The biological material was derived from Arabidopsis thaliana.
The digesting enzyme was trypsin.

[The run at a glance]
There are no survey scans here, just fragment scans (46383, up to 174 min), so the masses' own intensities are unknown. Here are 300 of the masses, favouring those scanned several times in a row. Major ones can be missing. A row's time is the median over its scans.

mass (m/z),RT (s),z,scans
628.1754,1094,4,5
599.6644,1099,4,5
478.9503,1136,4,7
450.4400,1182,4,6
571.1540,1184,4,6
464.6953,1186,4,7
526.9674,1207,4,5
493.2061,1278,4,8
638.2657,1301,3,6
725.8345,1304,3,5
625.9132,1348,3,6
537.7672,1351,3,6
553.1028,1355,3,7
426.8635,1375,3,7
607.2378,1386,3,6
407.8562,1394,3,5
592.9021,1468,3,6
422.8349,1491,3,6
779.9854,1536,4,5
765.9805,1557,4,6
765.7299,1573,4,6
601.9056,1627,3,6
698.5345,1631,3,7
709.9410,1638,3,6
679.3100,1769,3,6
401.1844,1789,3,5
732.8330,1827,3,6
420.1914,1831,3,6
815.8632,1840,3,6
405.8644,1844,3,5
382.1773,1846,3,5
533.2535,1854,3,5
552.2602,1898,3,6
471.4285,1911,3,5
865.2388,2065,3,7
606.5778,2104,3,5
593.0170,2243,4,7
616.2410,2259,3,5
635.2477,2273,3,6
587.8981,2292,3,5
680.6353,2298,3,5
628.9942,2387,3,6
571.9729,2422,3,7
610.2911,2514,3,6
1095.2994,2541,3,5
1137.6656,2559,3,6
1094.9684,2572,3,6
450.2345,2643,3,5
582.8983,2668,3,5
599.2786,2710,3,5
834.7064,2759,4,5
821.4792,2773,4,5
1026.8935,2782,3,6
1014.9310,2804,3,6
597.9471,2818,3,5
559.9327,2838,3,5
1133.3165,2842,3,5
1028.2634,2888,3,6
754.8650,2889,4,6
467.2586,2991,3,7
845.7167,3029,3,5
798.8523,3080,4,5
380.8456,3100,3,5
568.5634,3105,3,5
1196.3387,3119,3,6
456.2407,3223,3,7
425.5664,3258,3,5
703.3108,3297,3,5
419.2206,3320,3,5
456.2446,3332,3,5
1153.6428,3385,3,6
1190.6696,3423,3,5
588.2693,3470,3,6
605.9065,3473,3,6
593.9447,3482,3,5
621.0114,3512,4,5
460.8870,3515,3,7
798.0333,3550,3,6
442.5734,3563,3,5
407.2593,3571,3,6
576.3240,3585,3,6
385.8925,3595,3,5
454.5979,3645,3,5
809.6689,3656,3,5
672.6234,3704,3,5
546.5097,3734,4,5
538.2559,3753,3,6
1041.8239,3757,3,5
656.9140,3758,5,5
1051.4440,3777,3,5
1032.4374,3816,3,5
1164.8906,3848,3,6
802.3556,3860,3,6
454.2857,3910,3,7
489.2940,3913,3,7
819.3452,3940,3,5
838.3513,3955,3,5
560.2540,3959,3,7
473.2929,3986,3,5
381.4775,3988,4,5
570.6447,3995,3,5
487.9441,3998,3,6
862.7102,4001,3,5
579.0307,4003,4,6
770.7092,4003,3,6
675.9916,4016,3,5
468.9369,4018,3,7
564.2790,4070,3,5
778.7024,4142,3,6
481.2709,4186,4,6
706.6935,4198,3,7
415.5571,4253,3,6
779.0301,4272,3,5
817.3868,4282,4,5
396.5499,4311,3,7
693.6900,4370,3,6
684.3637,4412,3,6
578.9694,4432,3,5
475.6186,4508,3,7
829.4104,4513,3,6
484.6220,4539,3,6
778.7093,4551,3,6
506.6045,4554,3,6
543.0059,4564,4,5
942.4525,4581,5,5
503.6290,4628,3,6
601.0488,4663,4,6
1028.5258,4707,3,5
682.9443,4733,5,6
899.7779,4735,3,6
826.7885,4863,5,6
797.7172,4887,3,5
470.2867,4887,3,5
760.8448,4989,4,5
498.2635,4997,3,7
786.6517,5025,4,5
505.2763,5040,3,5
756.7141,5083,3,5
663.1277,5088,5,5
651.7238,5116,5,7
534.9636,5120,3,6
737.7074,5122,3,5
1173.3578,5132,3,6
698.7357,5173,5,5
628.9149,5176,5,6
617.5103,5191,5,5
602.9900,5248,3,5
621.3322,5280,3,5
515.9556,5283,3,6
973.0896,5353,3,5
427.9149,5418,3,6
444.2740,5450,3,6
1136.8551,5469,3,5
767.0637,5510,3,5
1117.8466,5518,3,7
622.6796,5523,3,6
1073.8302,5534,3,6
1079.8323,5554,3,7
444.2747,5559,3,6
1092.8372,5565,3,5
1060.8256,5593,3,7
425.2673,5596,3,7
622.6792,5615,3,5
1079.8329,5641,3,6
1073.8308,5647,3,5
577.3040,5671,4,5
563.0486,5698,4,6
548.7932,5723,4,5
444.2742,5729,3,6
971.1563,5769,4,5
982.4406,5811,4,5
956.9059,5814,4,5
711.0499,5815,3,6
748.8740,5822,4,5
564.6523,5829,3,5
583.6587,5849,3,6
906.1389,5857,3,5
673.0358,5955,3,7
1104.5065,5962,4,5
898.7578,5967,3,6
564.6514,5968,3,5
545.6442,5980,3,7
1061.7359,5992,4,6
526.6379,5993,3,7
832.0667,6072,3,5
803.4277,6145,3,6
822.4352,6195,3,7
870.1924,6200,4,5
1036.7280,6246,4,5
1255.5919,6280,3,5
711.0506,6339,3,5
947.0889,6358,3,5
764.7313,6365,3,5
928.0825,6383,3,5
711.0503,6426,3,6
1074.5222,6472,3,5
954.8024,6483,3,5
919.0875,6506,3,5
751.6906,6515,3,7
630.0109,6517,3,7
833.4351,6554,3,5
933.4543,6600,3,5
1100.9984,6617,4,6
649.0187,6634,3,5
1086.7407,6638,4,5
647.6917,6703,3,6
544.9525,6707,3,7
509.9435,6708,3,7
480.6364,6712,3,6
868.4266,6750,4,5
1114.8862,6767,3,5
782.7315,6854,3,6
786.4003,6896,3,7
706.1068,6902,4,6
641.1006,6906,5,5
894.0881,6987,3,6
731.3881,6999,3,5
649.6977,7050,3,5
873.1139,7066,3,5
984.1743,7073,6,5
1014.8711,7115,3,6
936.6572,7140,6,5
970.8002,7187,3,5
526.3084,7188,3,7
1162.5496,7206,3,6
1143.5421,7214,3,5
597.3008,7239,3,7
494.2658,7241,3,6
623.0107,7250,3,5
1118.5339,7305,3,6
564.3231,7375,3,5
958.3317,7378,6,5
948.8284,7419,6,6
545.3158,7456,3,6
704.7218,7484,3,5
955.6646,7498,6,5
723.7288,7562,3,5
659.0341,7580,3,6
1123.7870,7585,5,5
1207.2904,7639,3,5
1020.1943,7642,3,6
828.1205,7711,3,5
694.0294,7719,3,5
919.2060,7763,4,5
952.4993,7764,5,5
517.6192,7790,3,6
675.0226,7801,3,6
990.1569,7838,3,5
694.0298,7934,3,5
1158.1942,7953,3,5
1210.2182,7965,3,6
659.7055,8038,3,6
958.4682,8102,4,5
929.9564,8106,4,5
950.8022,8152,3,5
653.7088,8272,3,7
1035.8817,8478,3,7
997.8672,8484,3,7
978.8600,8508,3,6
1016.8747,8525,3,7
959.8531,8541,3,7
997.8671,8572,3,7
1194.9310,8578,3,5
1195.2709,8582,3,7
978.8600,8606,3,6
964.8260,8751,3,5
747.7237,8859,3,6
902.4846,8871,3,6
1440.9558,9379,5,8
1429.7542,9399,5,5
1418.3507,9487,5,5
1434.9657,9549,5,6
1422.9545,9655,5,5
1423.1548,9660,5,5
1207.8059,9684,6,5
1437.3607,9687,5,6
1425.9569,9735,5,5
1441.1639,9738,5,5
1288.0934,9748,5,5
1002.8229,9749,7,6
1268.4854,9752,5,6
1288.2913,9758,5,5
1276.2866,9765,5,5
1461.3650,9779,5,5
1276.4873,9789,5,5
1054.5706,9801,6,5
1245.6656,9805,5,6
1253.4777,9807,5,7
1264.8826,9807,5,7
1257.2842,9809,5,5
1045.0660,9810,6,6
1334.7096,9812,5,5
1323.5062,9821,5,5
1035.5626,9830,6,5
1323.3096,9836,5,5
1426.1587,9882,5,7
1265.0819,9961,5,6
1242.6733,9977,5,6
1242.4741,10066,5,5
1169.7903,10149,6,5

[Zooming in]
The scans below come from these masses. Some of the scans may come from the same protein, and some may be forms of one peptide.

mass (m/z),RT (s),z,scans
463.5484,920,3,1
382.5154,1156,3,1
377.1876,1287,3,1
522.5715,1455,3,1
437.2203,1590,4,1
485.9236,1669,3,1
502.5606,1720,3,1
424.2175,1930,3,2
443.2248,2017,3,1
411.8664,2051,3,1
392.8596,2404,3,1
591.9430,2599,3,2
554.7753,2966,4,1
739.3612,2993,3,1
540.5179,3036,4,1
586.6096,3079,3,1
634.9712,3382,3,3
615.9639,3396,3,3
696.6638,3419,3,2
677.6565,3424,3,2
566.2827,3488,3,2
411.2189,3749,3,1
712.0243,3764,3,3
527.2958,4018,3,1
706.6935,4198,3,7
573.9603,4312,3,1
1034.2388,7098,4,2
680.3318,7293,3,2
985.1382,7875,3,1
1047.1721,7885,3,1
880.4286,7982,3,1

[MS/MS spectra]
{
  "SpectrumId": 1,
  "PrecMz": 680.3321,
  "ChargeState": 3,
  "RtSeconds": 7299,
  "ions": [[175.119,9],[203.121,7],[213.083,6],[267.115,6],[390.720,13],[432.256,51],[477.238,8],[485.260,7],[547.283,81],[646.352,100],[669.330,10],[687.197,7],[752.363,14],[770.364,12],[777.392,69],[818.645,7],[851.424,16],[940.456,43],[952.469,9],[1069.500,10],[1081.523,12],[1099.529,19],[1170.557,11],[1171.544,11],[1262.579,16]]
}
Candidates:
  DGPGGTLATVTEYMVDGSLR (99%)
Source protein: RAF-like serine/threonine-protein kinase 20 (RAF20, Q9SAJ2)
Interpreted peaks:
646.352: y(6)
547.283: y(5)
777.392: y(7)
432.256: y(4)
940.456: y(8)
1099.529: b(12)
851.424: b(10)-H2O
1262.579: b(13)
752.363: b(9)-H2O
770.364: b(9)
1081.523: b(12)-H2O
1170.557: y(10)
1069.500: y(9)
175.119: y(1)
952.469: b(11)-H2O

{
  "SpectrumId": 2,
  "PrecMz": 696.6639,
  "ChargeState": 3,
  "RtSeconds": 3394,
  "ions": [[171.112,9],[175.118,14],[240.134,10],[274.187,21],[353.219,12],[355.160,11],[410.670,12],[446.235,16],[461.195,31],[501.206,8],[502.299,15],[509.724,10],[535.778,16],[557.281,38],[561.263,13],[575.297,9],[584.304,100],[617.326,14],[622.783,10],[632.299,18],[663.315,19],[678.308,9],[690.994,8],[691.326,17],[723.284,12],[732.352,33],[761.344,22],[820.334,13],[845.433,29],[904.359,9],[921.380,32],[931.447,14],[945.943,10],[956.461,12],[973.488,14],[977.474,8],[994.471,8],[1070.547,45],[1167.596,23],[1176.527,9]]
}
Candidates:
  (cam)-TPGNDHQNPPQIDDVEVR (40%)
  TPGNDH(cam)QNPPQIDDVEVR (30%)
Source protein: RAF-like serine/threonine-protein kinase 20 (RAF20, Q9SAJ2), if the peptide is right
Interpreted peaks, assuming the first:
584.304: y(10)++
1070.547: y(9)
732.352: y(6)
921.380: b(8)
461.195: b(8)++
845.433: y(7)
1167.596: y(10)
274.187: y(2)
691.326: parent-NH3+++ iso1
535.778: y(9)++
502.299: y(4)
973.488: y(8)
617.326: y(5)
175.118: y(1)
956.461: y(8)-NH3
509.724: b(9)++
904.359: b(8)-NH3
575.297: y(10)-H2O++
690.994: parent-NH3+++
501.206: b(9)-NH3++

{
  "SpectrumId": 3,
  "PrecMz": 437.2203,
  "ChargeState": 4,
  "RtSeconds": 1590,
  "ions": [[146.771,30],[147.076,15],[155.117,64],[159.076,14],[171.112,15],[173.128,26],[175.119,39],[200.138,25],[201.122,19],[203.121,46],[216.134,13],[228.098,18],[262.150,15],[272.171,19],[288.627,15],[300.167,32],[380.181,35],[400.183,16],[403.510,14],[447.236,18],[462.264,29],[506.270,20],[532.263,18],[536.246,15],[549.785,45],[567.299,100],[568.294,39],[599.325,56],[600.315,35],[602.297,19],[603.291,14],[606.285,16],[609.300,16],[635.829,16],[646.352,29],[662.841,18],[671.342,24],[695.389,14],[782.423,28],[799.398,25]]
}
Candidates:
  VMSSAATSTQSKPSAHR (99%)
Source protein: RAF-like serine/threonine-protein kinase 20 (RAF20, Q9SAJ2)
Interpreted peaks:
567.299: y(5)
203.121: a(2)
549.785: y(10)++
175.119: y(1)
600.315: y(11)++
782.423: y(7)
671.342: y(13)++
506.270: y(9)++
447.236: y(8)-NH3++
662.841: y(13)-NH3++
635.829: y(12)++
695.389: y(6)

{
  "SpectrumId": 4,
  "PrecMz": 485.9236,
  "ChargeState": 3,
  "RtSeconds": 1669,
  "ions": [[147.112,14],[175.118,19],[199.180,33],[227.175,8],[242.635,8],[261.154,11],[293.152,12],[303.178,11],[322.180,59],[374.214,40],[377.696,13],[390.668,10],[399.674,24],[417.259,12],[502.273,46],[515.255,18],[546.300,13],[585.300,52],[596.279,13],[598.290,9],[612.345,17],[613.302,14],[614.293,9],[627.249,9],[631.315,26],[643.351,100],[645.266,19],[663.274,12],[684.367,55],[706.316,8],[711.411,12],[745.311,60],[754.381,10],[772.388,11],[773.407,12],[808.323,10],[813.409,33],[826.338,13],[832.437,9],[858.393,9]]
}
Candidates:
  (cam)-IREEVEPENRK (35%)
  IRE(cam)EVEPENRK (15%)
  IREE(cam)VEPENRK (15%)
Source protein: RAF-like serine/threonine-protein kinase 20 (RAF20, Q9SAJ2), if the peptide is right
Interpreted peaks, assuming the first:
643.351: y(5)
322.180: y(5)++
684.367: b(5)
585.300: b(4)
813.409: b(6)
147.112: y(1)
546.300: y(4)
377.696: y(6)-H2O++
293.152: b(4)++
417.259: y(3)
772.388: y(6)
754.381: y(6)-H2O

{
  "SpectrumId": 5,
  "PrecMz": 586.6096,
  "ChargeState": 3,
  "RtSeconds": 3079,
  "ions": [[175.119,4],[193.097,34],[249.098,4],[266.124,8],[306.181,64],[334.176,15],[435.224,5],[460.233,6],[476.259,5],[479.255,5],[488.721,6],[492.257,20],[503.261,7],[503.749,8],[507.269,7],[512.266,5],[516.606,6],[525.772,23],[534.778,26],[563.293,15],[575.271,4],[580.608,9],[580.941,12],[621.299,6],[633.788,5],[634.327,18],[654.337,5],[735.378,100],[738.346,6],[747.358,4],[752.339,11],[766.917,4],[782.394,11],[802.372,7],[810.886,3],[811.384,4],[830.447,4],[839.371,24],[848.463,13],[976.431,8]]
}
Candidates:
  HQQLFQHSMEPGYR (99%)
Source protein: RAF-like serine/threonine-protein kinase 20 (RAF20, Q9SAJ2)
Interpreted peaks:
839.371: y(7)
492.257: y(4)
580.941: parent-NH3+++
782.394: b(6)
752.339: y(6)
580.608: parent-H2O+++
503.749: b(8)++
976.431: y(8)
266.124: b(2)
507.269: b(4)
802.372: y(13)-NH3++
460.233: b(7)++
488.721: y(8)++
621.299: y(5)
738.346: y(12)-NH3++
654.337: b(5)
633.788: b(10)++
811.384: y(13)++ iso1
175.119: y(1)
249.098: b(2)-NH3
810.886: y(13)++

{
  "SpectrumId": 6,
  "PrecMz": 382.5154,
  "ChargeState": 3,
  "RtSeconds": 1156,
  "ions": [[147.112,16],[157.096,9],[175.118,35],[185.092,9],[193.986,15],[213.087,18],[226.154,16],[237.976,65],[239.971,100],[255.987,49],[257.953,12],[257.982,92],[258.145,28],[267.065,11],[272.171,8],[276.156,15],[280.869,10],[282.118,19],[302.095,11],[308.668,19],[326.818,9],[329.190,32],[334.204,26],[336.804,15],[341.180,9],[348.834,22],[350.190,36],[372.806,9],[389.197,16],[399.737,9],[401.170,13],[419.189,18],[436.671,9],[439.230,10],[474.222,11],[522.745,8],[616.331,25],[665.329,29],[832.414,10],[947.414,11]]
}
Candidates:
  TPDSEPKDEK (99%)
Source protein: RAF-like serine/threonine-protein kinase 20 (RAF20, Q9SAJ2)
Interpreted peaks:
258.145: y(2)-H2O
616.331: y(5)
348.834: y(9)+++
308.668: y(5)++
147.112: y(1)
276.156: y(2)
401.170: b(4)
947.414: y(8)
474.222: y(8)++
832.414: y(7)
522.745: y(9)++

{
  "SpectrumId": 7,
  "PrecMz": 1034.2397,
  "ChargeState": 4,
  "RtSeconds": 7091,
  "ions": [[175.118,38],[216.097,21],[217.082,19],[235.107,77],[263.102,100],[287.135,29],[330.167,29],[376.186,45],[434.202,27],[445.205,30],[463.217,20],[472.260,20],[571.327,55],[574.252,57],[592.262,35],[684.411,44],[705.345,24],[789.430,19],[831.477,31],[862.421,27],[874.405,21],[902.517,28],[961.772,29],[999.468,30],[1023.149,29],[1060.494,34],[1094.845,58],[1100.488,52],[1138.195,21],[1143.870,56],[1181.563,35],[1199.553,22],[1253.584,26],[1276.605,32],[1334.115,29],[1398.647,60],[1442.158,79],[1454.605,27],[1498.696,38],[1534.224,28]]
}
Candidates:
  DFLSEIFSQAISEDTSTVRPYPHDGAAVSMNVQNHDR (90%)
Source protein: RAF-like serine/threonine-protein kinase 20 (RAF20, Q9SAJ2)
Interpreted peaks:
263.102: b(2)
1442.158: y(26)++
235.107: a(2)
1398.647: y(13)
1094.845: y(30)+++
574.252: b(5)-H2O
1143.870: y(31)+++
1100.488: y(9)
376.186: b(3)
175.118: y(1)
1498.696: y(27)++
592.262: b(5)
1181.563: y(32)+++
1276.605: y(23)++
445.205: b(4)-H2O
999.468: y(27)+++
1023.149: y(28)+++
1334.115: y(24)++
287.135: int(SQA)
961.772: y(26)+++
330.167: int(LSE)
1534.224: y(28)++
434.202: int(FSQA)
1253.584: y(34)+++
705.345: b(6)
1199.553: y(10)
874.405: y(16)++
216.097: int(SQ)
463.217: b(4)
217.082: int(SE)

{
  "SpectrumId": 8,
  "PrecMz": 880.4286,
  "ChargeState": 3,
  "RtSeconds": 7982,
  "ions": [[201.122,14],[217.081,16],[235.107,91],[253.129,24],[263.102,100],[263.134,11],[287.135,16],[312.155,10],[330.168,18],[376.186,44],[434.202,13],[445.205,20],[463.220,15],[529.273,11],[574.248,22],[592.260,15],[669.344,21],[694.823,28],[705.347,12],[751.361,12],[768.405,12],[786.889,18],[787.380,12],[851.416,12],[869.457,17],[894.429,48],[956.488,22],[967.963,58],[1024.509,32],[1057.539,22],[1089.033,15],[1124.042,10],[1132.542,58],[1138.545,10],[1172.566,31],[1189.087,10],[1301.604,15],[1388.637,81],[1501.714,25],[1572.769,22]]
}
Compared with scan 7, this peptide measures about 1494.67 Da lighter. The peaks in common include that scan's b(2), b(3), b(4), b(5) and b(6). Shifted by that mass, divided by the ion's charge: that scan's y(23)++ to 529.273 (y(9)++ here), y(26)++ to 694.823 (y(12)++ here), y(27)++ to 751.361 (y(13)++ here), y(28)++ to 786.889 (y(14)++ here).
Candidates:
  DFLSEIFSQAISEDTSTVRPYPH (99%)
Source protein: RAF-like serine/threonine-protein kinase 20 (RAF20, Q9SAJ2)
Interpreted peaks:
263.102: b(2)
235.107: a(2)
1388.637: y(12)
967.963: y(17)++
1132.542: y(20)++
894.429: y(16)++
376.186: b(3)
1024.509: y(18)++
1172.566: y(10)
694.823: y(12)++
1501.714: y(13)
253.129: y(2)
574.248: b(5)-H2O
956.488: y(8)
1057.539: y(9)
1572.769: y(14)
669.344: y(5)
445.205: b(4)-H2O
786.889: y(14)++
330.168: int(LSE)
869.457: y(7)
217.081: int(SE)
287.135: int(SQA)
1089.033: y(19)++
1301.604: y(11)
592.260: b(5)
463.220: b(4)
201.122: int(LS)
434.202: int(FSQA)
751.361: y(13)++
768.405: y(6)
705.347: b(6)
529.273: y(9)++
312.155: int(LSE-H2O)
1189.087: y(21)++
1138.545: b(10)
1124.042: y(20)-NH3++

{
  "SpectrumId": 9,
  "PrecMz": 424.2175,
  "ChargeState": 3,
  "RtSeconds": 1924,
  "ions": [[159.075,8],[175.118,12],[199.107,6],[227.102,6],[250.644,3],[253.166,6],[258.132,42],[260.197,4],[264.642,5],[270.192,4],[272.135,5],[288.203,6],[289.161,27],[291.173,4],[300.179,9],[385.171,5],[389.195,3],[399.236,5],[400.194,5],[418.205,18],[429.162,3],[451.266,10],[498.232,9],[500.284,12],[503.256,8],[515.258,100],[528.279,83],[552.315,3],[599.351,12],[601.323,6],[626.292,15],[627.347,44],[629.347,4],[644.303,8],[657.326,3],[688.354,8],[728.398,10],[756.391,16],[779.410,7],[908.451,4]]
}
Candidates:
  IREEVEPENR (99%)
Source protein: RAF-like serine/threonine-protein kinase 20 (RAF20, Q9SAJ2)
Interpreted peaks:
515.258: y(4)
528.279: b(4)
627.347: b(5)
258.132: y(4)++
289.161: y(2)
418.205: y(3)
756.391: b(6)
626.292: y(5)-H2O
599.351: a(5)
500.284: a(4)
175.118: y(1)
728.398: a(6)
498.232: y(4)-NH3
644.303: y(5)
253.166: b(2)-NH3
199.107: int(EP-CO)
227.102: int(EP)
272.135: y(2)-NH3
264.642: b(4)++
400.194: y(3)-H2O
399.236: b(3)
270.192: b(2)

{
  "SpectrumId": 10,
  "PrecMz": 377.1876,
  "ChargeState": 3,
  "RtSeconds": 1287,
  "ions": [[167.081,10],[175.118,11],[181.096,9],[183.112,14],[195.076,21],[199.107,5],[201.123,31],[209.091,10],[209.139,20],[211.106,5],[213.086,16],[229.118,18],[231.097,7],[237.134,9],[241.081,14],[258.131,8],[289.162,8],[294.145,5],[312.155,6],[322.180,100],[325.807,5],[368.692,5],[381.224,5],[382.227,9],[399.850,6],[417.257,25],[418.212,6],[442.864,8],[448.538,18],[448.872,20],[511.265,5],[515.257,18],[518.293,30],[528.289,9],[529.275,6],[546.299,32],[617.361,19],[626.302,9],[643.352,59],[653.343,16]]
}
Candidates:
  EEVEPENRK (85%)
Source protein: RAF-like serine/threonine-protein kinase 20 (RAF20, Q9SAJ2)
Interpreted peaks:
322.180: y(5)++
643.352: y(5)
546.299: y(4)
417.257: y(3)
241.081: b(2)-H2O
528.289: y(4)-H2O
231.097: a(2)
529.275: y(4)-NH3

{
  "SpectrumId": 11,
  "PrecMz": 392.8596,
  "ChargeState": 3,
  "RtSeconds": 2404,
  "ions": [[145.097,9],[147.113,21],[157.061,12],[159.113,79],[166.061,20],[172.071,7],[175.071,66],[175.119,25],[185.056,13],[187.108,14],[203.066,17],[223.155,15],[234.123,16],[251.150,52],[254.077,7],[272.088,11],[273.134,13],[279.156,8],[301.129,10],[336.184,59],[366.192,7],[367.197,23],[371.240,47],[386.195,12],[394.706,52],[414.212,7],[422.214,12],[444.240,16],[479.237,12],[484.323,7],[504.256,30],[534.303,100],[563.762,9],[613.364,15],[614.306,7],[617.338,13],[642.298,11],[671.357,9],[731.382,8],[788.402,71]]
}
Candidates:
  DSSVGNLHGYK (99%)
Source protein: RAF-like serine/threonine-protein kinase 20 (RAF20, Q9SAJ2)
Interpreted peaks:
788.402: y(7)
175.071: a(2)
394.706: y(7)++
504.256: y(4)
367.197: y(3)
147.113: y(1)
203.066: b(2)
444.240: y(8)++
185.056: b(2)-H2O
617.338: y(5)
422.214: int(GNLH)
386.195: y(7)-NH3++
272.088: b(3)-H2O
731.382: y(6)
366.192: y(6)++

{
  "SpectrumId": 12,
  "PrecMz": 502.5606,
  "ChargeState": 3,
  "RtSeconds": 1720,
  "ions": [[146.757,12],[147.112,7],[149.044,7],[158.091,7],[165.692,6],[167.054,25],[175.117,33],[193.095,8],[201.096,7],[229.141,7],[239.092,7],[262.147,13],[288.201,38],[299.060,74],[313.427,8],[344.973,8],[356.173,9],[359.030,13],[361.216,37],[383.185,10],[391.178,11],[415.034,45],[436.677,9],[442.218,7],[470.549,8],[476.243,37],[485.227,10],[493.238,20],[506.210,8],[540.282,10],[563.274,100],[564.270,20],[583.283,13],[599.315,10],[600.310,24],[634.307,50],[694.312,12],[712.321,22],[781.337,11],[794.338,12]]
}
Candidates:
  ISHTGSEC(cam)ASDVSR (99%)
Source protein: RAF-like serine/threonine-protein kinase 20 (RAF20, Q9SAJ2)
Interpreted peaks:
563.274: y(5)
634.307: y(6)
361.216: y(3)
476.243: y(4)
175.117: y(1)
712.321: b(7)
262.147: y(2)
583.283: b(6)
794.338: y(7)
694.312: b(7)-H2O
436.677: b(8)++
158.091: y(1)-NH3

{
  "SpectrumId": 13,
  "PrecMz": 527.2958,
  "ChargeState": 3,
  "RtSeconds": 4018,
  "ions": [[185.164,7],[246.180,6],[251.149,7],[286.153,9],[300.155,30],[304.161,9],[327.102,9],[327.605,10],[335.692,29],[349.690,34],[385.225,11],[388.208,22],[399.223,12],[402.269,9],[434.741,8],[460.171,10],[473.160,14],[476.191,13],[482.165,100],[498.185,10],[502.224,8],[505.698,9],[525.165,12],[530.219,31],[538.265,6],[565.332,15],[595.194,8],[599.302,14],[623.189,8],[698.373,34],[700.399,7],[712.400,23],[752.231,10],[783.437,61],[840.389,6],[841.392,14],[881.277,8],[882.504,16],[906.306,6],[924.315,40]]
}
Candidates:
  LHHPNVVAFYGVVK (99%)
Source protein: RAF-like serine/threonine-protein kinase 20 (RAF20, Q9SAJ2)
Interpreted peaks:
783.437: y(7)
698.373: b(6)
349.690: b(6)++
300.155: b(5)++
712.400: y(6)
388.208: b(3)
882.504: y(8)
565.332: y(5)
599.302: b(5)
399.223: b(7)++
402.269: y(4)
434.741: b(8)++
251.149: b(2)
246.180: y(2)

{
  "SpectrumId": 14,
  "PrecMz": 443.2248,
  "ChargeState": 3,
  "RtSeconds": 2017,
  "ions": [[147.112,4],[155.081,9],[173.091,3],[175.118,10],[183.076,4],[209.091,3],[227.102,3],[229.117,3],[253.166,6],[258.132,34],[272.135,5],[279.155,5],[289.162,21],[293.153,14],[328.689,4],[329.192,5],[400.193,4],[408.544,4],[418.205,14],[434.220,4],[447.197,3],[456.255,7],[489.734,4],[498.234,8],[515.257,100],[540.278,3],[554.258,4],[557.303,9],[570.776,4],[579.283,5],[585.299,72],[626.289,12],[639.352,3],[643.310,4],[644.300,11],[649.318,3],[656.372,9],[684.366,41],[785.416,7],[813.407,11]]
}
Relative to scan 9, the neutral mass is about 57.02 Da heavier. The peaks in common include scan 9's y(1), y(2), y(3), y(4), y(4)++ and y(5). Shifted by that mass, divided by the ion's charge: that scan's b(3) to 456.255, b(4) to 585.299, b(4)++ to 293.153, b(5) to 684.366, b(6) to 813.407.
Candidates:
  (cam)-IREEVEPENR (80%)
  IRE(cam)EVEPENR (10%)
Source protein: RAF-like serine/threonine-protein kinase 20 (RAF20, Q9SAJ2)
Interpreted peaks, assuming the first:
515.257: y(4)
585.299: b(4)
684.366: b(5)
258.132: y(4)++
289.162: y(2)
293.153: b(4)++
418.205: y(3)
626.289: y(5)-H2O
813.407: b(6)
644.300: y(5)
175.118: y(1)
557.303: a(4)
656.372: a(5)
498.234: y(4)-NH3
785.416: a(6)
456.255: b(3)
272.135: y(2)-NH3
579.283: y(9)++
400.193: y(3)-H2O
227.102: int(EP)
209.091: int(EP-H2O)
229.117: int(EV)

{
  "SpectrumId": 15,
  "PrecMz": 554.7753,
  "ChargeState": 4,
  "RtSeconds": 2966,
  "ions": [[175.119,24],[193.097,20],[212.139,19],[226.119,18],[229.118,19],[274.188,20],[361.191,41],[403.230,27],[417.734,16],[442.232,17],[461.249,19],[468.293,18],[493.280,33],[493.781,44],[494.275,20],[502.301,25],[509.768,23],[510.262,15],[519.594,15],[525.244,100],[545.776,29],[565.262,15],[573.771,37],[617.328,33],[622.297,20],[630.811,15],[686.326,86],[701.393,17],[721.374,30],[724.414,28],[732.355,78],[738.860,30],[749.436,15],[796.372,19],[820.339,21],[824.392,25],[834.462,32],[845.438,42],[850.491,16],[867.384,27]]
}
Candidates:
  KTPGNDH(cam)QNPPQIDDVEVR (55%)
  KTPGND(cam)HQNPPQIDDVEVR (5%)
  (cam)-KTPGNDHQNPPQIDDVEVR (5%)
Source protein: RAF-like serine/threonine-protein kinase 20 (RAF20, Q9SAJ2), if the peptide is right
Interpreted peaks, assuming the first:
525.244: b(9)++
686.326: b(12)++
732.355: y(6)
845.438: y(7)
573.771: b(10)++
617.328: y(5)
403.230: y(3)
502.301: y(4)
175.119: y(1)
274.188: y(2)
622.297: b(11)++
212.139: b(2)-H2O
229.118: int(ID)
226.119: int(PQ)
565.262: b(10)-NH3++

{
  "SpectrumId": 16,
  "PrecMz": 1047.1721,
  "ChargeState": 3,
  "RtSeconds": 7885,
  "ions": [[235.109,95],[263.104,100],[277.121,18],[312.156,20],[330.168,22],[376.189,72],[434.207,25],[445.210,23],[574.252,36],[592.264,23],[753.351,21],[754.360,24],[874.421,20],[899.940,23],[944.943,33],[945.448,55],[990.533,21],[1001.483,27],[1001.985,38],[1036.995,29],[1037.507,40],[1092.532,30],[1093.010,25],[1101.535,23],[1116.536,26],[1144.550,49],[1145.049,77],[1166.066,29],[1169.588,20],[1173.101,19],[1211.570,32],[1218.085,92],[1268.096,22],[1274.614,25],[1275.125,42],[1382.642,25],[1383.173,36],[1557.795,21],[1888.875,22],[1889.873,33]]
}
Relative to scan 8, this peptide measures about 500.23 Da heavier. Shared peaks include scan 8's b(2), b(3) and b(5). Shifted by that mass, divided by the ion's charge: scan 8's y(2) to 753.351 (y(8) here), y(12) to 1888.875 (y(18) here), y(12)++ to 944.943 (y(18)++ here), y(13)++ to 1001.483 (y(19)++ here), y(14)++ to 1036.995 (y(20)++ here).
Candidates:
  DFLSEIFSQAISEDTSTVRPYPHDGAAVS (90%)
Source protein: RAF-like serine/threonine-protein kinase 20 (RAF20, Q9SAJ2)
Interpreted peaks:
263.104: b(2)
235.109: a(2)
1218.085: y(23)++
1145.049: y(22)++ iso1
376.189: b(3)
945.448: y(18)++ iso1
1144.550: y(22)++
1275.125: y(24)++ iso1
1001.985: y(19)++ iso1
574.252: b(5)-H2O
1889.873: y(18) iso1
944.943: y(18)++
1036.995: y(20)++
1001.483: y(19)++
434.207: int(FSQA)
1274.614: y(24)++
592.264: b(5)
445.210: b(4)-H2O
1888.875: y(18)
330.168: int(LSE)
753.351: y(8)
312.156: int(LSE-H2O)

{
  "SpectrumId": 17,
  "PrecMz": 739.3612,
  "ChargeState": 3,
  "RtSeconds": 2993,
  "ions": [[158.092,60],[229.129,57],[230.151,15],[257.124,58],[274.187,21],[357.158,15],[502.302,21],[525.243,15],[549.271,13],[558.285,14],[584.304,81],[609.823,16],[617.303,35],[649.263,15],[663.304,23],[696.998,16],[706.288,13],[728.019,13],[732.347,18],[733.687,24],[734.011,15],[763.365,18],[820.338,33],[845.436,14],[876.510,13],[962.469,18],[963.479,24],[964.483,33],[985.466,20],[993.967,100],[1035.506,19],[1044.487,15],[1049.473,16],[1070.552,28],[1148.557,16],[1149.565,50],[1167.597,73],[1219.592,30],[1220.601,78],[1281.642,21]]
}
Candidates:
  KTPGNDH(cam)QNPPQIDDVEVR (65%)
  KTPGND(cam)HQNPPQIDDVEVR (10%)
Source protein: RAF-like serine/threonine-protein kinase 20 (RAF20, Q9SAJ2), if the peptide is right
Interpreted peaks, assuming the first:
993.967: y(17)++
584.304: y(10)++
1167.597: y(10)
158.092: y(1)-NH3
1070.552: y(9)
733.687: parent-NH3+++
1281.642: y(11)
274.187: y(2)
502.302: y(4)
985.466: y(17)-NH3++
732.347: y(6)
1049.473: b(9)
230.151: b(2)
525.243: b(9)++
1044.487: y(18)++
845.436: y(7)
706.288: int(PGNDH(cam)Q)

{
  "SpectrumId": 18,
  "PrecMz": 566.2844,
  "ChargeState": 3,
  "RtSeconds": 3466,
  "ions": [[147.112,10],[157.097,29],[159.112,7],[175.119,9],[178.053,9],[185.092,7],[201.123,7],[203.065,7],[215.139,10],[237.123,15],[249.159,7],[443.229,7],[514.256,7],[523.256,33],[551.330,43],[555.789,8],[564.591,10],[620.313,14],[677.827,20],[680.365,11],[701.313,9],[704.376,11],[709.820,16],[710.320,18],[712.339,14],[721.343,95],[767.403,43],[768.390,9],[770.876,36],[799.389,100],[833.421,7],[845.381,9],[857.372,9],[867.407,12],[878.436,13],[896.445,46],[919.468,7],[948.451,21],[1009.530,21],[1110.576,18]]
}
Candidates:
  VGVSDETLESEPLH(cam)K (70%)
Source protein: RAF-like serine/threonine-protein kinase 20 (RAF20, Q9SAJ2), if the peptide is right
Interpreted peaks:
799.389: y(14)++
721.343: y(12)++
896.445: y(7)
767.403: y(6)
551.330: y(4)
770.876: y(13)++
157.097: b(2)
1009.530: y(8)
677.827: y(11)++
1110.576: y(9)
712.339: y(12)-H2O++
620.313: y(10)++
878.436: y(7)-H2O
680.365: y(5)
147.112: y(1)
215.139: int(TL)
555.789: y(9)++
514.256: y(13)+++
203.065: int(SD)

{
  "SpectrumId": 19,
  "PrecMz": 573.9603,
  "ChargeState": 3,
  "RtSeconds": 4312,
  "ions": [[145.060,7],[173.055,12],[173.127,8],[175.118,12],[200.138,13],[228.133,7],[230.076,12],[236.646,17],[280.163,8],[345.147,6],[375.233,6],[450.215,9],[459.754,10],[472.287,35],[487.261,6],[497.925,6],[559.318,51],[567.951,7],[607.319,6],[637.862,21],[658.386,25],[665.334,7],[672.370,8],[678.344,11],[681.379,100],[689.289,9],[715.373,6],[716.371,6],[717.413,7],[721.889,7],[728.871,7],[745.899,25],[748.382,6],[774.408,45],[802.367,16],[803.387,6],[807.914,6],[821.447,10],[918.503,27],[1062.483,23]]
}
Candidates:
  DGGESSRLPYVSPLSR (99%)
Source protein: RAF-like serine/threonine-protein kinase 20 (RAF20, Q9SAJ2)
Interpreted peaks:
681.379: y(12)++
559.318: y(5)
774.408: y(14)++
472.287: y(4)
918.503: y(8)
745.899: y(13)++
658.386: y(6)
1062.483: b(10)
637.862: y(11)++
236.646: y(4)++
802.367: b(8)
230.076: b(3)
175.118: y(1)
173.055: b(2)
459.754: y(8)++
821.447: y(7)
689.289: b(7)
450.215: b(9)++
672.370: y(12)-H2O++
280.163: y(5)++
228.133: y(4)-NH3++
145.060: a(2)
567.951: parent-H2O+++
345.147: b(7)++
375.233: y(3)

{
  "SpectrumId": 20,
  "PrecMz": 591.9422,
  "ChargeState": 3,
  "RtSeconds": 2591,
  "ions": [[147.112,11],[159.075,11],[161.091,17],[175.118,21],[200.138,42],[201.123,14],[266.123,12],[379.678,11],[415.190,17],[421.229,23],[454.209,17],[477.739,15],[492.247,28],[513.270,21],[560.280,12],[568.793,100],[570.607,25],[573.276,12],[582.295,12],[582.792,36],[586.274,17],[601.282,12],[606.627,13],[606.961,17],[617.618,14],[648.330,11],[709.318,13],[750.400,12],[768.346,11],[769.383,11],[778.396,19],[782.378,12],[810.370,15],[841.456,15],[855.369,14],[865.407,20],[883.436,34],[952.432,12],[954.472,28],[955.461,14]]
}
Compared with scan 5, the neutral mass is about 16.00 Da heavier. Recurring here: that scan's b(2), y(1) and y(4). Shifted by that mass: scan 5's y(6) to 768.346, y(7) to 855.369.
Candidates:
  HQQLFQHSM(ox)EPGYR (90%)
Source protein: RAF-like serine/threonine-protein kinase 20 (RAF20, Q9SAJ2)
Interpreted peaks:
492.247: y(4)
570.607: parent-CH4SO+++
175.118: y(1)
586.274: parent-NH3+++
810.370: y(13)-NH3++
855.369: y(7)
266.123: b(2)
768.346: y(6)

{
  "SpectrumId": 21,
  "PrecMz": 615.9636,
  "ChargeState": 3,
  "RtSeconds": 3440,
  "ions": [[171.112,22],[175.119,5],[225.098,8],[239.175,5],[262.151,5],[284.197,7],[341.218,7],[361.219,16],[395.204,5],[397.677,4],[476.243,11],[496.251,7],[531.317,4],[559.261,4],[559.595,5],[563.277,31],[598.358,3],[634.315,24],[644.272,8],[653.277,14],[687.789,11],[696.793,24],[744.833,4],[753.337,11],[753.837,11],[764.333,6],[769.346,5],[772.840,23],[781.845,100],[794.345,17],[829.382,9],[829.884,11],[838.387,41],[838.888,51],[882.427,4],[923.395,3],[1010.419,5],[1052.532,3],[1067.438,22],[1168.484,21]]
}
Against scan 12, the neutral mass is about 340.21 Da heavier. Shared peaks include scan 12's y(1), y(2), y(3), y(4), y(5), y(6) and y(7). Moved by the same mass: that scan's b(7) to 1052.532 (b(11) here).
Candidates:
  GLIGISHTGSEC(cam)ASDVSR (99%)
Source protein: RAF-like serine/threonine-protein kinase 20 (RAF20, Q9SAJ2)
Interpreted peaks:
781.845: y(15)++
838.888: y(16)++ iso1
838.387: y(16)++
563.277: y(5)
696.793: y(13)++
634.315: y(6)
772.840: y(15)-H2O++
1067.438: y(10)
171.112: b(2)
1168.484: y(11)
794.345: y(7)
361.219: y(3)
653.277: y(12)++
476.243: y(4)
753.837: y(14)++ iso1
687.789: y(13)-H2O++
753.337: y(14)++
829.884: y(16)-H2O++ iso1
829.382: y(16)-H2O++
225.098: int(SH)
644.272: y(12)-H2O++
284.197: b(3)
341.218: b(4)
395.204: int(GISH)
1010.419: y(9)
559.595: y(16)+++ iso1
175.119: y(1)
262.151: y(2)
559.261: y(16)+++
397.677: y(7)++
923.395: y(8)
1052.532: b(11)

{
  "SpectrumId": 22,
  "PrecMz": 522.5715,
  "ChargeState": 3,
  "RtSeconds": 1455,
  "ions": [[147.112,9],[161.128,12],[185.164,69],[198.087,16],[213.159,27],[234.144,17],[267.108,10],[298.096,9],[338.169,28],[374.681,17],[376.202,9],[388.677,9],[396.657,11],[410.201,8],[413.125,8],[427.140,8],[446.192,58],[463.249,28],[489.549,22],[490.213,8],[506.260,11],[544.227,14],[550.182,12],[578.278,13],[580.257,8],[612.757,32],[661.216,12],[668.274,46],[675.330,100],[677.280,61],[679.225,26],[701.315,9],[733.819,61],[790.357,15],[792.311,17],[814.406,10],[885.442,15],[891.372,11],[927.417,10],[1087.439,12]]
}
Candidates:
  VLEHC(cam)HDPDTQSK (99%)
Source protein: Pumilio homolog 2 (APUM2, Q9ZW06) (or a close relative)
Interpreted peaks:
675.330: y(6)
185.164: a(2)
677.280: y(11)++
733.819: y(12)++
446.192: b(7)++
668.274: y(11)-H2O++
612.757: y(10)++
463.249: y(4)
338.169: y(6)++
213.159: b(2)
489.549: y(12)+++
234.144: y(2)
790.357: y(7)
544.227: y(9)++
578.278: y(5)
1087.439: y(9)
550.182: int(HC(cam)HD)
891.372: b(7)
927.417: y(8)
267.108: int(EH)
388.677: b(6)++
298.096: int(HC(cam))
147.112: y(1)
413.125: int(C(cam)HD)
427.140: int(EHC(cam))

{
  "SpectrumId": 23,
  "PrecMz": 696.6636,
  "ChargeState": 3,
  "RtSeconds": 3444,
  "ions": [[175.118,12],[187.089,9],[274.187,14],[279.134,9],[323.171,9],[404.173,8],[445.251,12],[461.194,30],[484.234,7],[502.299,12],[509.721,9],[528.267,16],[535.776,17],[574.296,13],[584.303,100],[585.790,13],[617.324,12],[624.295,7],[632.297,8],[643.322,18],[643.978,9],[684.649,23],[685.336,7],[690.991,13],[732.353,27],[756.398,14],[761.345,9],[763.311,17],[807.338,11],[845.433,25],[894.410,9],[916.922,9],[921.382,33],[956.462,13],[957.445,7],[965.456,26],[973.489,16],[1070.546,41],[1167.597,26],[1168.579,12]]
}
Candidates:
  (cam)-TPGNDHQNPPQIDDVEVR (80%)
  TPGNDH(cam)QNPPQIDDVEVR (5%)
Source protein: RAF-like serine/threonine-protein kinase 20 (RAF20, Q9SAJ2)
Interpreted peaks, assuming the first:
584.303: y(10)++
1070.546: y(9)
921.382: b(8)
461.194: b(8)++
732.353: y(6)
965.456: y(17)++
1167.597: y(10)
845.433: y(7)
535.776: y(9)++
973.489: y(8)
274.187: y(2)
690.991: parent-NH3+++
956.462: y(8)-NH3
617.324: y(5)
175.118: y(1)
502.299: y(4)
807.338: b(7)
509.721: b(9)++
916.922: y(16)++
323.171: int(PPQ)
404.173: b(7)++
957.445: b(17)++

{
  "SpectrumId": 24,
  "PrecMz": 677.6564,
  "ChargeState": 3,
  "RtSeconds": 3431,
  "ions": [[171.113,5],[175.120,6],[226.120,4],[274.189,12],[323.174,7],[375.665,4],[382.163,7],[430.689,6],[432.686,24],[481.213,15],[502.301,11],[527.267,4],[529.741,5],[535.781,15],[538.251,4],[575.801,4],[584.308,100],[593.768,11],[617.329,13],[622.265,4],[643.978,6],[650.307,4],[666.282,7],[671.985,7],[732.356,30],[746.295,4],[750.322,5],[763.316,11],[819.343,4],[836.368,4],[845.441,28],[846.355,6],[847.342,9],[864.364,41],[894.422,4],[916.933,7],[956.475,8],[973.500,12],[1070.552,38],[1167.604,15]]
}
Candidates:
  TPGNDHQNPPQIDDVEVR (99%)
Source protein: RAF-like serine/threonine-protein kinase 20 (RAF20, Q9SAJ2)
Interpreted peaks:
584.308: y(10)++
864.364: b(8)
1070.552: y(9)
732.356: y(6)
845.441: y(7)
432.686: b(8)++
481.213: b(9)++
535.781: y(9)++
1167.604: y(10)
617.329: y(5)
973.500: y(8)
274.189: y(2)
502.301: y(4)
593.768: b(11)++
847.342: b(8)-NH3
956.475: y(8)-NH3
916.933: y(16)++
323.174: int(PPQ)
671.985: parent-NH3+++
643.978: y(17)+++
846.355: b(8)-H2O
175.120: y(1)
171.113: a(2)
750.322: b(7)
529.741: b(10)++
622.265: b(6)
375.665: b(7)++
527.267: y(9)-NH3++
226.120: int(PQ)
836.368: a(8)
650.307: b(12)++

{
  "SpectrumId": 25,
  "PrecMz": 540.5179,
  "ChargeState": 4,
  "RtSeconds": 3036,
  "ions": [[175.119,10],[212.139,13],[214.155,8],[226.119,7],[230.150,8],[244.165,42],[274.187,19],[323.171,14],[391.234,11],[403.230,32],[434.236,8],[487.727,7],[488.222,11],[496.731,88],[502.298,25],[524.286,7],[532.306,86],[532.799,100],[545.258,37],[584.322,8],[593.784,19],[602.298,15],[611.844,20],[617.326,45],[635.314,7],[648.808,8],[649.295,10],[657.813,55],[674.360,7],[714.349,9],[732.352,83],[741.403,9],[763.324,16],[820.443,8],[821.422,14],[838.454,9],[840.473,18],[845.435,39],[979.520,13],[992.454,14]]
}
Relative to scan 24, this peptide measures about 128.10 Da heavier. Shared peaks include that scan's y(1), y(2), y(4), y(5), y(6) and y(7). Moved by the same mass, divided by the ion's charge: scan 24's b(8) to 992.454 (b(9) here), b(8)++ to 496.731 (b(9)++ here), b(9)++ to 545.258 (b(10)++ here), b(10)++ to 593.784 (b(11)++ here), b(11)++ to 657.813 (b(12)++ here).
Candidates:
  KTPGNDHQNPPQIDDVEVR (99%)
Source protein: RAF-like serine/threonine-protein kinase 20 (RAF20, Q9SAJ2)
Interpreted peaks:
496.731: b(9)++
732.352: y(6)
657.813: b(12)++
617.326: y(5)
845.435: y(7)
545.258: b(10)++
403.230: y(3)
502.298: y(4)
593.784: b(11)++
274.187: y(2)
323.171: int(PPQ)
992.454: b(9)
212.139: b(2)-H2O
488.222: b(9)-NH3++
175.119: y(1)
649.295: b(12)-NH3++
714.349: b(13)++
230.150: b(2)
648.808: b(12)-H2O++
226.119: int(PQ)
487.727: b(9)-H2O++

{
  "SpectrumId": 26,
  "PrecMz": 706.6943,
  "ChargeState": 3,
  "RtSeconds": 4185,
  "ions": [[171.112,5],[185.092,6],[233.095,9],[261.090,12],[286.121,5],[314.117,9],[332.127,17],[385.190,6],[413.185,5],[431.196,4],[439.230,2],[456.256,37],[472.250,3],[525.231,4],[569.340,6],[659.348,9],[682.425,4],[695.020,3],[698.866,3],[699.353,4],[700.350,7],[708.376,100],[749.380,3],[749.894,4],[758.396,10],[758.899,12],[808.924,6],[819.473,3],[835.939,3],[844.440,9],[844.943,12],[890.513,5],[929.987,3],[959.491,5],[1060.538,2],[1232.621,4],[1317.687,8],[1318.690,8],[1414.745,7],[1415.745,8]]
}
Candidates:
  EMAVATTPPSQDAHLLPPSR (99%)
Source protein: RAF-like serine/threonine-protein kinase 20 (RAF20, Q9SAJ2)
Interpreted peaks:
456.256: y(4)
332.127: b(3)
844.943: y(16)++ iso1
758.899: y(14)++ iso1
261.090: b(2)
758.396: y(14)++
659.348: y(12)++
844.440: y(16)++
314.117: b(3)-H2O
233.095: a(2)
1318.690: y(12) iso1
1317.687: y(12)
1415.745: y(13) iso1
1414.745: y(13)
185.092: int(PS)
569.340: y(5)
808.924: y(15)++
413.185: b(4)-H2O
171.112: int(AV)
890.513: y(8)
682.425: y(6)
431.196: b(4)
525.231: int(PPSQD)
699.353: y(13)-NH3++
819.473: y(7)
698.866: y(13)-H2O++
439.230: y(4)-NH3

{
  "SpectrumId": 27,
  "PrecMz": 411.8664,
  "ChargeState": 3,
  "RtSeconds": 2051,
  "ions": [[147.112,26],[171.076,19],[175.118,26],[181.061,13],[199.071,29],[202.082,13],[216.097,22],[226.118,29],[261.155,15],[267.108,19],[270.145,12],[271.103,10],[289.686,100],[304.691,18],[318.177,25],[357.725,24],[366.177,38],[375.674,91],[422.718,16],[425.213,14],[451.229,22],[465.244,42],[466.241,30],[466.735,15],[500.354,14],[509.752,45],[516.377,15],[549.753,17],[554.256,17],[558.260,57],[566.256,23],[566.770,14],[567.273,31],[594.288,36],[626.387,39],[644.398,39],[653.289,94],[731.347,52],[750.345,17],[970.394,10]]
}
Candidates:
  TNSSLHEFGNK (99%)
Source protein: RAF-like serine/threonine-protein kinase 20 (RAF20, Q9SAJ2)
Interpreted peaks:
558.260: y(10)-NH3++
731.347: y(6)
509.752: y(9)++
465.244: y(4)
366.177: y(6)++
594.288: y(5)
199.071: b(2)-NH3
147.112: y(1)
318.177: y(3)
216.097: b(2)
422.718: y(7)++
261.155: y(2)
425.213: int(SSLH)
566.770: y(10)++

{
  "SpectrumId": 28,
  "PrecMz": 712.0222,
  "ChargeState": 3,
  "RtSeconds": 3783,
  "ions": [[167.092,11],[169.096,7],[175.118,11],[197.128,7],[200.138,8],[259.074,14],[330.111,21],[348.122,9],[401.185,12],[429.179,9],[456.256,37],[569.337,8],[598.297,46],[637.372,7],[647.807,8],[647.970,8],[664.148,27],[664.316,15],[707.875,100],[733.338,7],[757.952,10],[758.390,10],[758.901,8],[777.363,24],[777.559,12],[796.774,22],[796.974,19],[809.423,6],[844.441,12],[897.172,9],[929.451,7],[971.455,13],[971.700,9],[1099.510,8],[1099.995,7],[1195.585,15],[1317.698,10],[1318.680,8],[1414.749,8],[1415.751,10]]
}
Relative to scan 26, this peptide measures about 15.98 Da heavier. Shared peaks include scan 26's y(4), y(5), y(12), y(13), y(14)++ and y(16)++.
Candidates:
  EM(ox)AVATTPPSQDAHLLPPSR (90%)
Source protein: RAF-like serine/threonine-protein kinase 20 (RAF20, Q9SAJ2)
Interpreted peaks:
707.875: y(13)++
456.256: y(4)
330.111: b(3)-H2O
259.074: b(2)-H2O
971.455: b(19)-H2O++
844.441: y(16)++
175.118: y(1)
1317.698: y(12)
1415.751: y(13) iso1
758.390: y(14)++
429.179: b(4)-H2O
348.122: b(3)
569.337: y(5)
1414.749: y(13)

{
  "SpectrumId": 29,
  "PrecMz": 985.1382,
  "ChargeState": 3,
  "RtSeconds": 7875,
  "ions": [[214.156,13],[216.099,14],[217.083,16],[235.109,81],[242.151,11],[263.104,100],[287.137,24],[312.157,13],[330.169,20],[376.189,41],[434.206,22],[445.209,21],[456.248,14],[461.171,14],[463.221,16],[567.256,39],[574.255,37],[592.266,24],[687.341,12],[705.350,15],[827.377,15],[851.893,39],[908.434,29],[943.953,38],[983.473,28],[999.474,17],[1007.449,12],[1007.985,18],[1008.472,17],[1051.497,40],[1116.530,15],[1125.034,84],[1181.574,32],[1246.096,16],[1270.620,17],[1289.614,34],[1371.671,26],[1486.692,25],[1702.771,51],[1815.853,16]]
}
Against scan 16, the neutral mass is about 186.10 Da lighter. Shared peaks include scan 16's b(2), b(3) and b(5). Shifted by that mass, divided by the ion's charge: that scan's y(8) to 567.256 (y(6) here), y(18) to 1702.771 (y(16) here), y(18)++ to 851.893 (y(16)++ here), y(19)++ to 908.434 (y(17)++ here), y(20)++ to 943.953 (y(18)++ here).
Candidates:
  DFLSEIFSQAISEDTSTVRPYPHDGAA (99%)
Source protein: RAF-like serine/threonine-protein kinase 20 (RAF20, Q9SAJ2)
Interpreted peaks:
263.104: b(2)
1125.034: y(21)++
235.109: a(2)
1702.771: y(16)
376.189: b(3)
1051.497: y(20)++
851.893: y(16)++
567.256: y(6)
943.953: y(18)++
574.255: b(5)-H2O
1289.614: y(24)++
1181.574: y(22)++
908.434: y(17)++
983.473: y(9)
1371.671: y(13)
1486.692: y(14)
592.266: b(5)
287.137: int(SQA)
434.206: int(FSQA)
445.209: b(4)-H2O
330.169: int(LSE)
1007.985: y(19)++
999.474: y(19)-NH3++
1270.620: y(12)
1246.096: y(23)++
1815.853: y(17)
463.221: b(4)
217.083: int(SE)
827.377: y(8)
1116.530: y(21)-NH3++
705.350: b(6)
216.099: int(SQ)
312.157: int(LSE-H2O)
687.341: b(6)-H2O

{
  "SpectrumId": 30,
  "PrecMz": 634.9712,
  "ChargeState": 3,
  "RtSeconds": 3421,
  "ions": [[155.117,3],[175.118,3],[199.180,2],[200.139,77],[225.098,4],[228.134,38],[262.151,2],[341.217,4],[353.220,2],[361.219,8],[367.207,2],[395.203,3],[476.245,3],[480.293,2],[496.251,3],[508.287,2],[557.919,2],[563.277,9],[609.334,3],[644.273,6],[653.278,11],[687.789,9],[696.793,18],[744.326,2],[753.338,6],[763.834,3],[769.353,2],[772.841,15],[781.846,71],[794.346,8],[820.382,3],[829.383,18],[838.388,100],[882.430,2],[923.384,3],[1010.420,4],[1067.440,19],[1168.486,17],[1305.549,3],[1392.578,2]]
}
Compared with scan 21, this peptide measures about 57.02 Da heavier. Shared peaks include scan 21's y(9), y(10), y(11), y(12)++, y(13)++, y(14)++, y(15)++ and y(16)++. Moved by the same mass: scan 21's b(2) to 228.134, b(3) to 341.217.
Candidates:
  (cam)-GLIGISHTGSEC(cam)ASDVSR (65%)
Source protein: RAF-like serine/threonine-protein kinase 20 (RAF20, Q9SAJ2), if the peptide is right
Interpreted peaks:
838.388: y(16)++
200.139: a(2)
781.846: y(15)++
228.134: b(2)
1067.440: y(10)
696.793: y(13)++
829.383: y(16)-H2O++
1168.486: y(11)
772.841: y(15)-H2O++
653.278: y(12)++
563.277: y(5)
687.789: y(13)-H2O++
361.219: y(3)
794.346: y(7)
753.338: y(14)++
644.273: y(12)-H2O++
341.217: b(3)
225.098: int(SH)
1010.420: y(9)
1305.549: y(12)
175.118: y(1)
923.384: y(8)
476.245: y(4)
395.203: int(GISH)
262.151: y(2)
1392.578: y(13)
744.326: y(14)-H2O++

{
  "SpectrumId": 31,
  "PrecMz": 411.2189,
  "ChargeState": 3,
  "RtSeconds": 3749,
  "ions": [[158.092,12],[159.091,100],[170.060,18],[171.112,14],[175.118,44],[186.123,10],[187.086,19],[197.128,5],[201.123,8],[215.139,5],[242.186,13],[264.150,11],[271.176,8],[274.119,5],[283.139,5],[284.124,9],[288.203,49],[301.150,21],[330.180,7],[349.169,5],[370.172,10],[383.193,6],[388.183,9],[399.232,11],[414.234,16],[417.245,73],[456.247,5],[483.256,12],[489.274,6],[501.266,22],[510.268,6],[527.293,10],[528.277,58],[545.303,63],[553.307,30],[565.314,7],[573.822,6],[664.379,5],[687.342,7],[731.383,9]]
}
Candidates:
  (cam)-KDISWQELR (85%)
  K(cam)DISWQELR (5%)
Source protein: RAF-like serine/threonine-protein kinase 20 (RAF20, Q9SAJ2)
Interpreted peaks, assuming the first:
159.091: immonium W
417.245: y(3)
545.303: y(4)
528.277: y(4)-NH3
288.203: y(2)
175.118: y(1)
501.266: b(4)
301.150: b(2)
414.234: b(3)
483.256: b(4)-H2O
158.092: y(1)-NH3
399.232: y(3)-H2O
264.150: y(4)-H2O++
186.123: b(1)
527.293: y(4)-H2O
731.383: y(5)
284.124: b(2)-NH3
201.123: int(IS)
271.176: y(2)-NH3
687.342: b(5)
274.119: int(SW)
283.139: b(2)-H2O

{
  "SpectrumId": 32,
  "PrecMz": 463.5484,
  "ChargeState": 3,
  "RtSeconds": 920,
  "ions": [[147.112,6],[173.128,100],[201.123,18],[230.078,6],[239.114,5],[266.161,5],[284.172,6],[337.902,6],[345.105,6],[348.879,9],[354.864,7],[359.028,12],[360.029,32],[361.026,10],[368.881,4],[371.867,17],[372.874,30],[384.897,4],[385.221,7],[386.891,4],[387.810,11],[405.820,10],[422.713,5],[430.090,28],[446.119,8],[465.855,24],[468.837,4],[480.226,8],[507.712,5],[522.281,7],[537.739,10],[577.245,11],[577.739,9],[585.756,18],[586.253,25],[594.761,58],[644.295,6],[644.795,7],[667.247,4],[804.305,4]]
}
Candidates:
  TVNDDANHHTHK (99%)
Source protein: RAF-like serine/threonine-protein kinase 20 (RAF20, Q9SAJ2)
Interpreted peaks:
173.128: a(2)
594.761: y(10)++
586.253: y(10)-NH3++
201.123: b(2)
585.756: y(10)-H2O++
537.739: y(9)++
480.226: y(8)++
522.281: y(4)
385.221: y(3)
644.795: y(11)++ iso1
284.172: y(2)
345.105: int(NDD)
644.295: y(11)++
230.078: int(ND)
147.112: y(1)
422.713: y(7)++
266.161: y(2)-H2O
239.114: int(HT)

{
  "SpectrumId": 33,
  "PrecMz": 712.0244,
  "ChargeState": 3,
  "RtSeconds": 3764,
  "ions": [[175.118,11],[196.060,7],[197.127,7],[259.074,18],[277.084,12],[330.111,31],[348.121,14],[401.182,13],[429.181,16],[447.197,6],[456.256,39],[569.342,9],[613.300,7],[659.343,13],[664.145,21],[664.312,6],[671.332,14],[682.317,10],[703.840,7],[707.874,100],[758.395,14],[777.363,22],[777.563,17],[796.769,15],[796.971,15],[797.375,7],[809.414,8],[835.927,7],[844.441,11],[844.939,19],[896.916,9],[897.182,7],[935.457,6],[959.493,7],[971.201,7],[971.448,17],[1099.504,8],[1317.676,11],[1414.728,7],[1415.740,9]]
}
The same precursor as scan 28 and at about the same time. Recurring here: that scan's y(1), y(4), y(5), y(12), y(13), y(13)++, y(14)++ and y(16)++.
Candidates:
  EM(ox)AVATTPPSQDAHLLPPSR (90%)
Source protein: RAF-like serine/threonine-protein kinase 20 (RAF20, Q9SAJ2)
Interpreted peaks:
707.874: y(13)++
456.256: y(4)
330.111: b(3)-H2O
844.939: y(16)++ iso1
259.074: b(2)-H2O
429.181: b(4)-H2O
758.395: y(14)++
348.121: b(3)
659.343: y(12)++
277.084: b(2)
175.118: y(1)
844.441: y(16)++
1317.676: y(12)
1415.740: y(13) iso1
569.342: y(5)
1414.728: y(13)
835.927: y(16)-NH3++

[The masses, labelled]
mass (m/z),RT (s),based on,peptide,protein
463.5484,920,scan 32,TVNDDANHHTHK,RAF20
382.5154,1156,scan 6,TPDSEPKDEK,RAF20
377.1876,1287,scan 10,EEVEPENRK,RAF20
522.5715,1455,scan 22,VLEHC(cam)HDPDTQSK,APUM2 (or a close relative)
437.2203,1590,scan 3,VMSSAATSTQSKPSAHR,RAF20
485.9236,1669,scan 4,(cam)-IREEVEPENRK (only a guess),"RAF20, if the peptide is right"
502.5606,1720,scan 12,ISHTGSEC(cam)ASDVSR,RAF20
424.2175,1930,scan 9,IREEVEPENR,RAF20
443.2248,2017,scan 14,(cam)-IREEVEPENR (site uncertain),RAF20
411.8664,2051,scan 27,TNSSLHEFGNK,RAF20
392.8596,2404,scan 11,DSSVGNLHGYK,RAF20
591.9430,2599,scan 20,HQQLFQHSM(ox)EPGYR,RAF20
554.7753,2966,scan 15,KTPGNDH(cam)QNPPQIDDVEVR (uncertain),"RAF20, if the peptide is right"
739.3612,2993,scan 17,KTPGNDH(cam)QNPPQIDDVEVR (uncertain),"RAF20, if the peptide is right"
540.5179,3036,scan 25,KTPGNDHQNPPQIDDVEVR,RAF20
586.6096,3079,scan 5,HQQLFQHSMEPGYR,RAF20
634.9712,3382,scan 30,(cam)-GLIGISHTGSEC(cam)ASDVSR (uncertain),"RAF20, if the peptide is right"
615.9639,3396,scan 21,GLIGISHTGSEC(cam)ASDVSR,RAF20
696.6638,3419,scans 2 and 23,(cam)-TPGNDHQNPPQIDDVEVR (site uncertain),RAF20
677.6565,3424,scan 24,TPGNDHQNPPQIDDVEVR,RAF20
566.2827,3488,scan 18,VGVSDETLESEPLH(cam)K (uncertain),"RAF20, if the peptide is right"
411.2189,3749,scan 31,(cam)-KDISWQELR (site uncertain),RAF20
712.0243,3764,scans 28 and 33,EM(ox)AVATTPPSQDAHLLPPSR,RAF20
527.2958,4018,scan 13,LHHPNVVAFYGVVK,RAF20
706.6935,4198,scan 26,EMAVATTPPSQDAHLLPPSR,RAF20
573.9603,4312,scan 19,DGGESSRLPYVSPLSR,RAF20
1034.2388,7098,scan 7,DFLSEIFSQAISEDTSTVRPYPHDGAAVSMNVQNHDR,RAF20
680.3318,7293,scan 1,DGPGGTLATVTEYMVDGSLR,RAF20
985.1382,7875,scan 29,DFLSEIFSQAISEDTSTVRPYPHDGAA,RAF20
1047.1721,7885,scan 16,DFLSEIFSQAISEDTSTVRPYPHDGAAVS,RAF20
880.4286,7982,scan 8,DFLSEIFSQAISEDTSTVRPYPH,RAF20

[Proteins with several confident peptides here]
- Scans 1, 3, 5, 6, 7, 8, 9, 10, 11, 12, 13, 14, 16, 19, 20, 21, 23, 24, 25, 26, 27, 28, 29, 31, 32 and 33: 21 peptides of RAF-like serine/threonine-protein kinase 20 (RAF20, Q9SAJ2). These scans cover residues 6-19, 97-114, 128-138, 153-163, 210-218, 517-545, 552-571, 691-702, 783-819, 853-868, 927-936, 1022-1055 and 1229-1245 of its 1248 residues. Scans 2, 4, 15, 17, 18 and 30 may belong here too.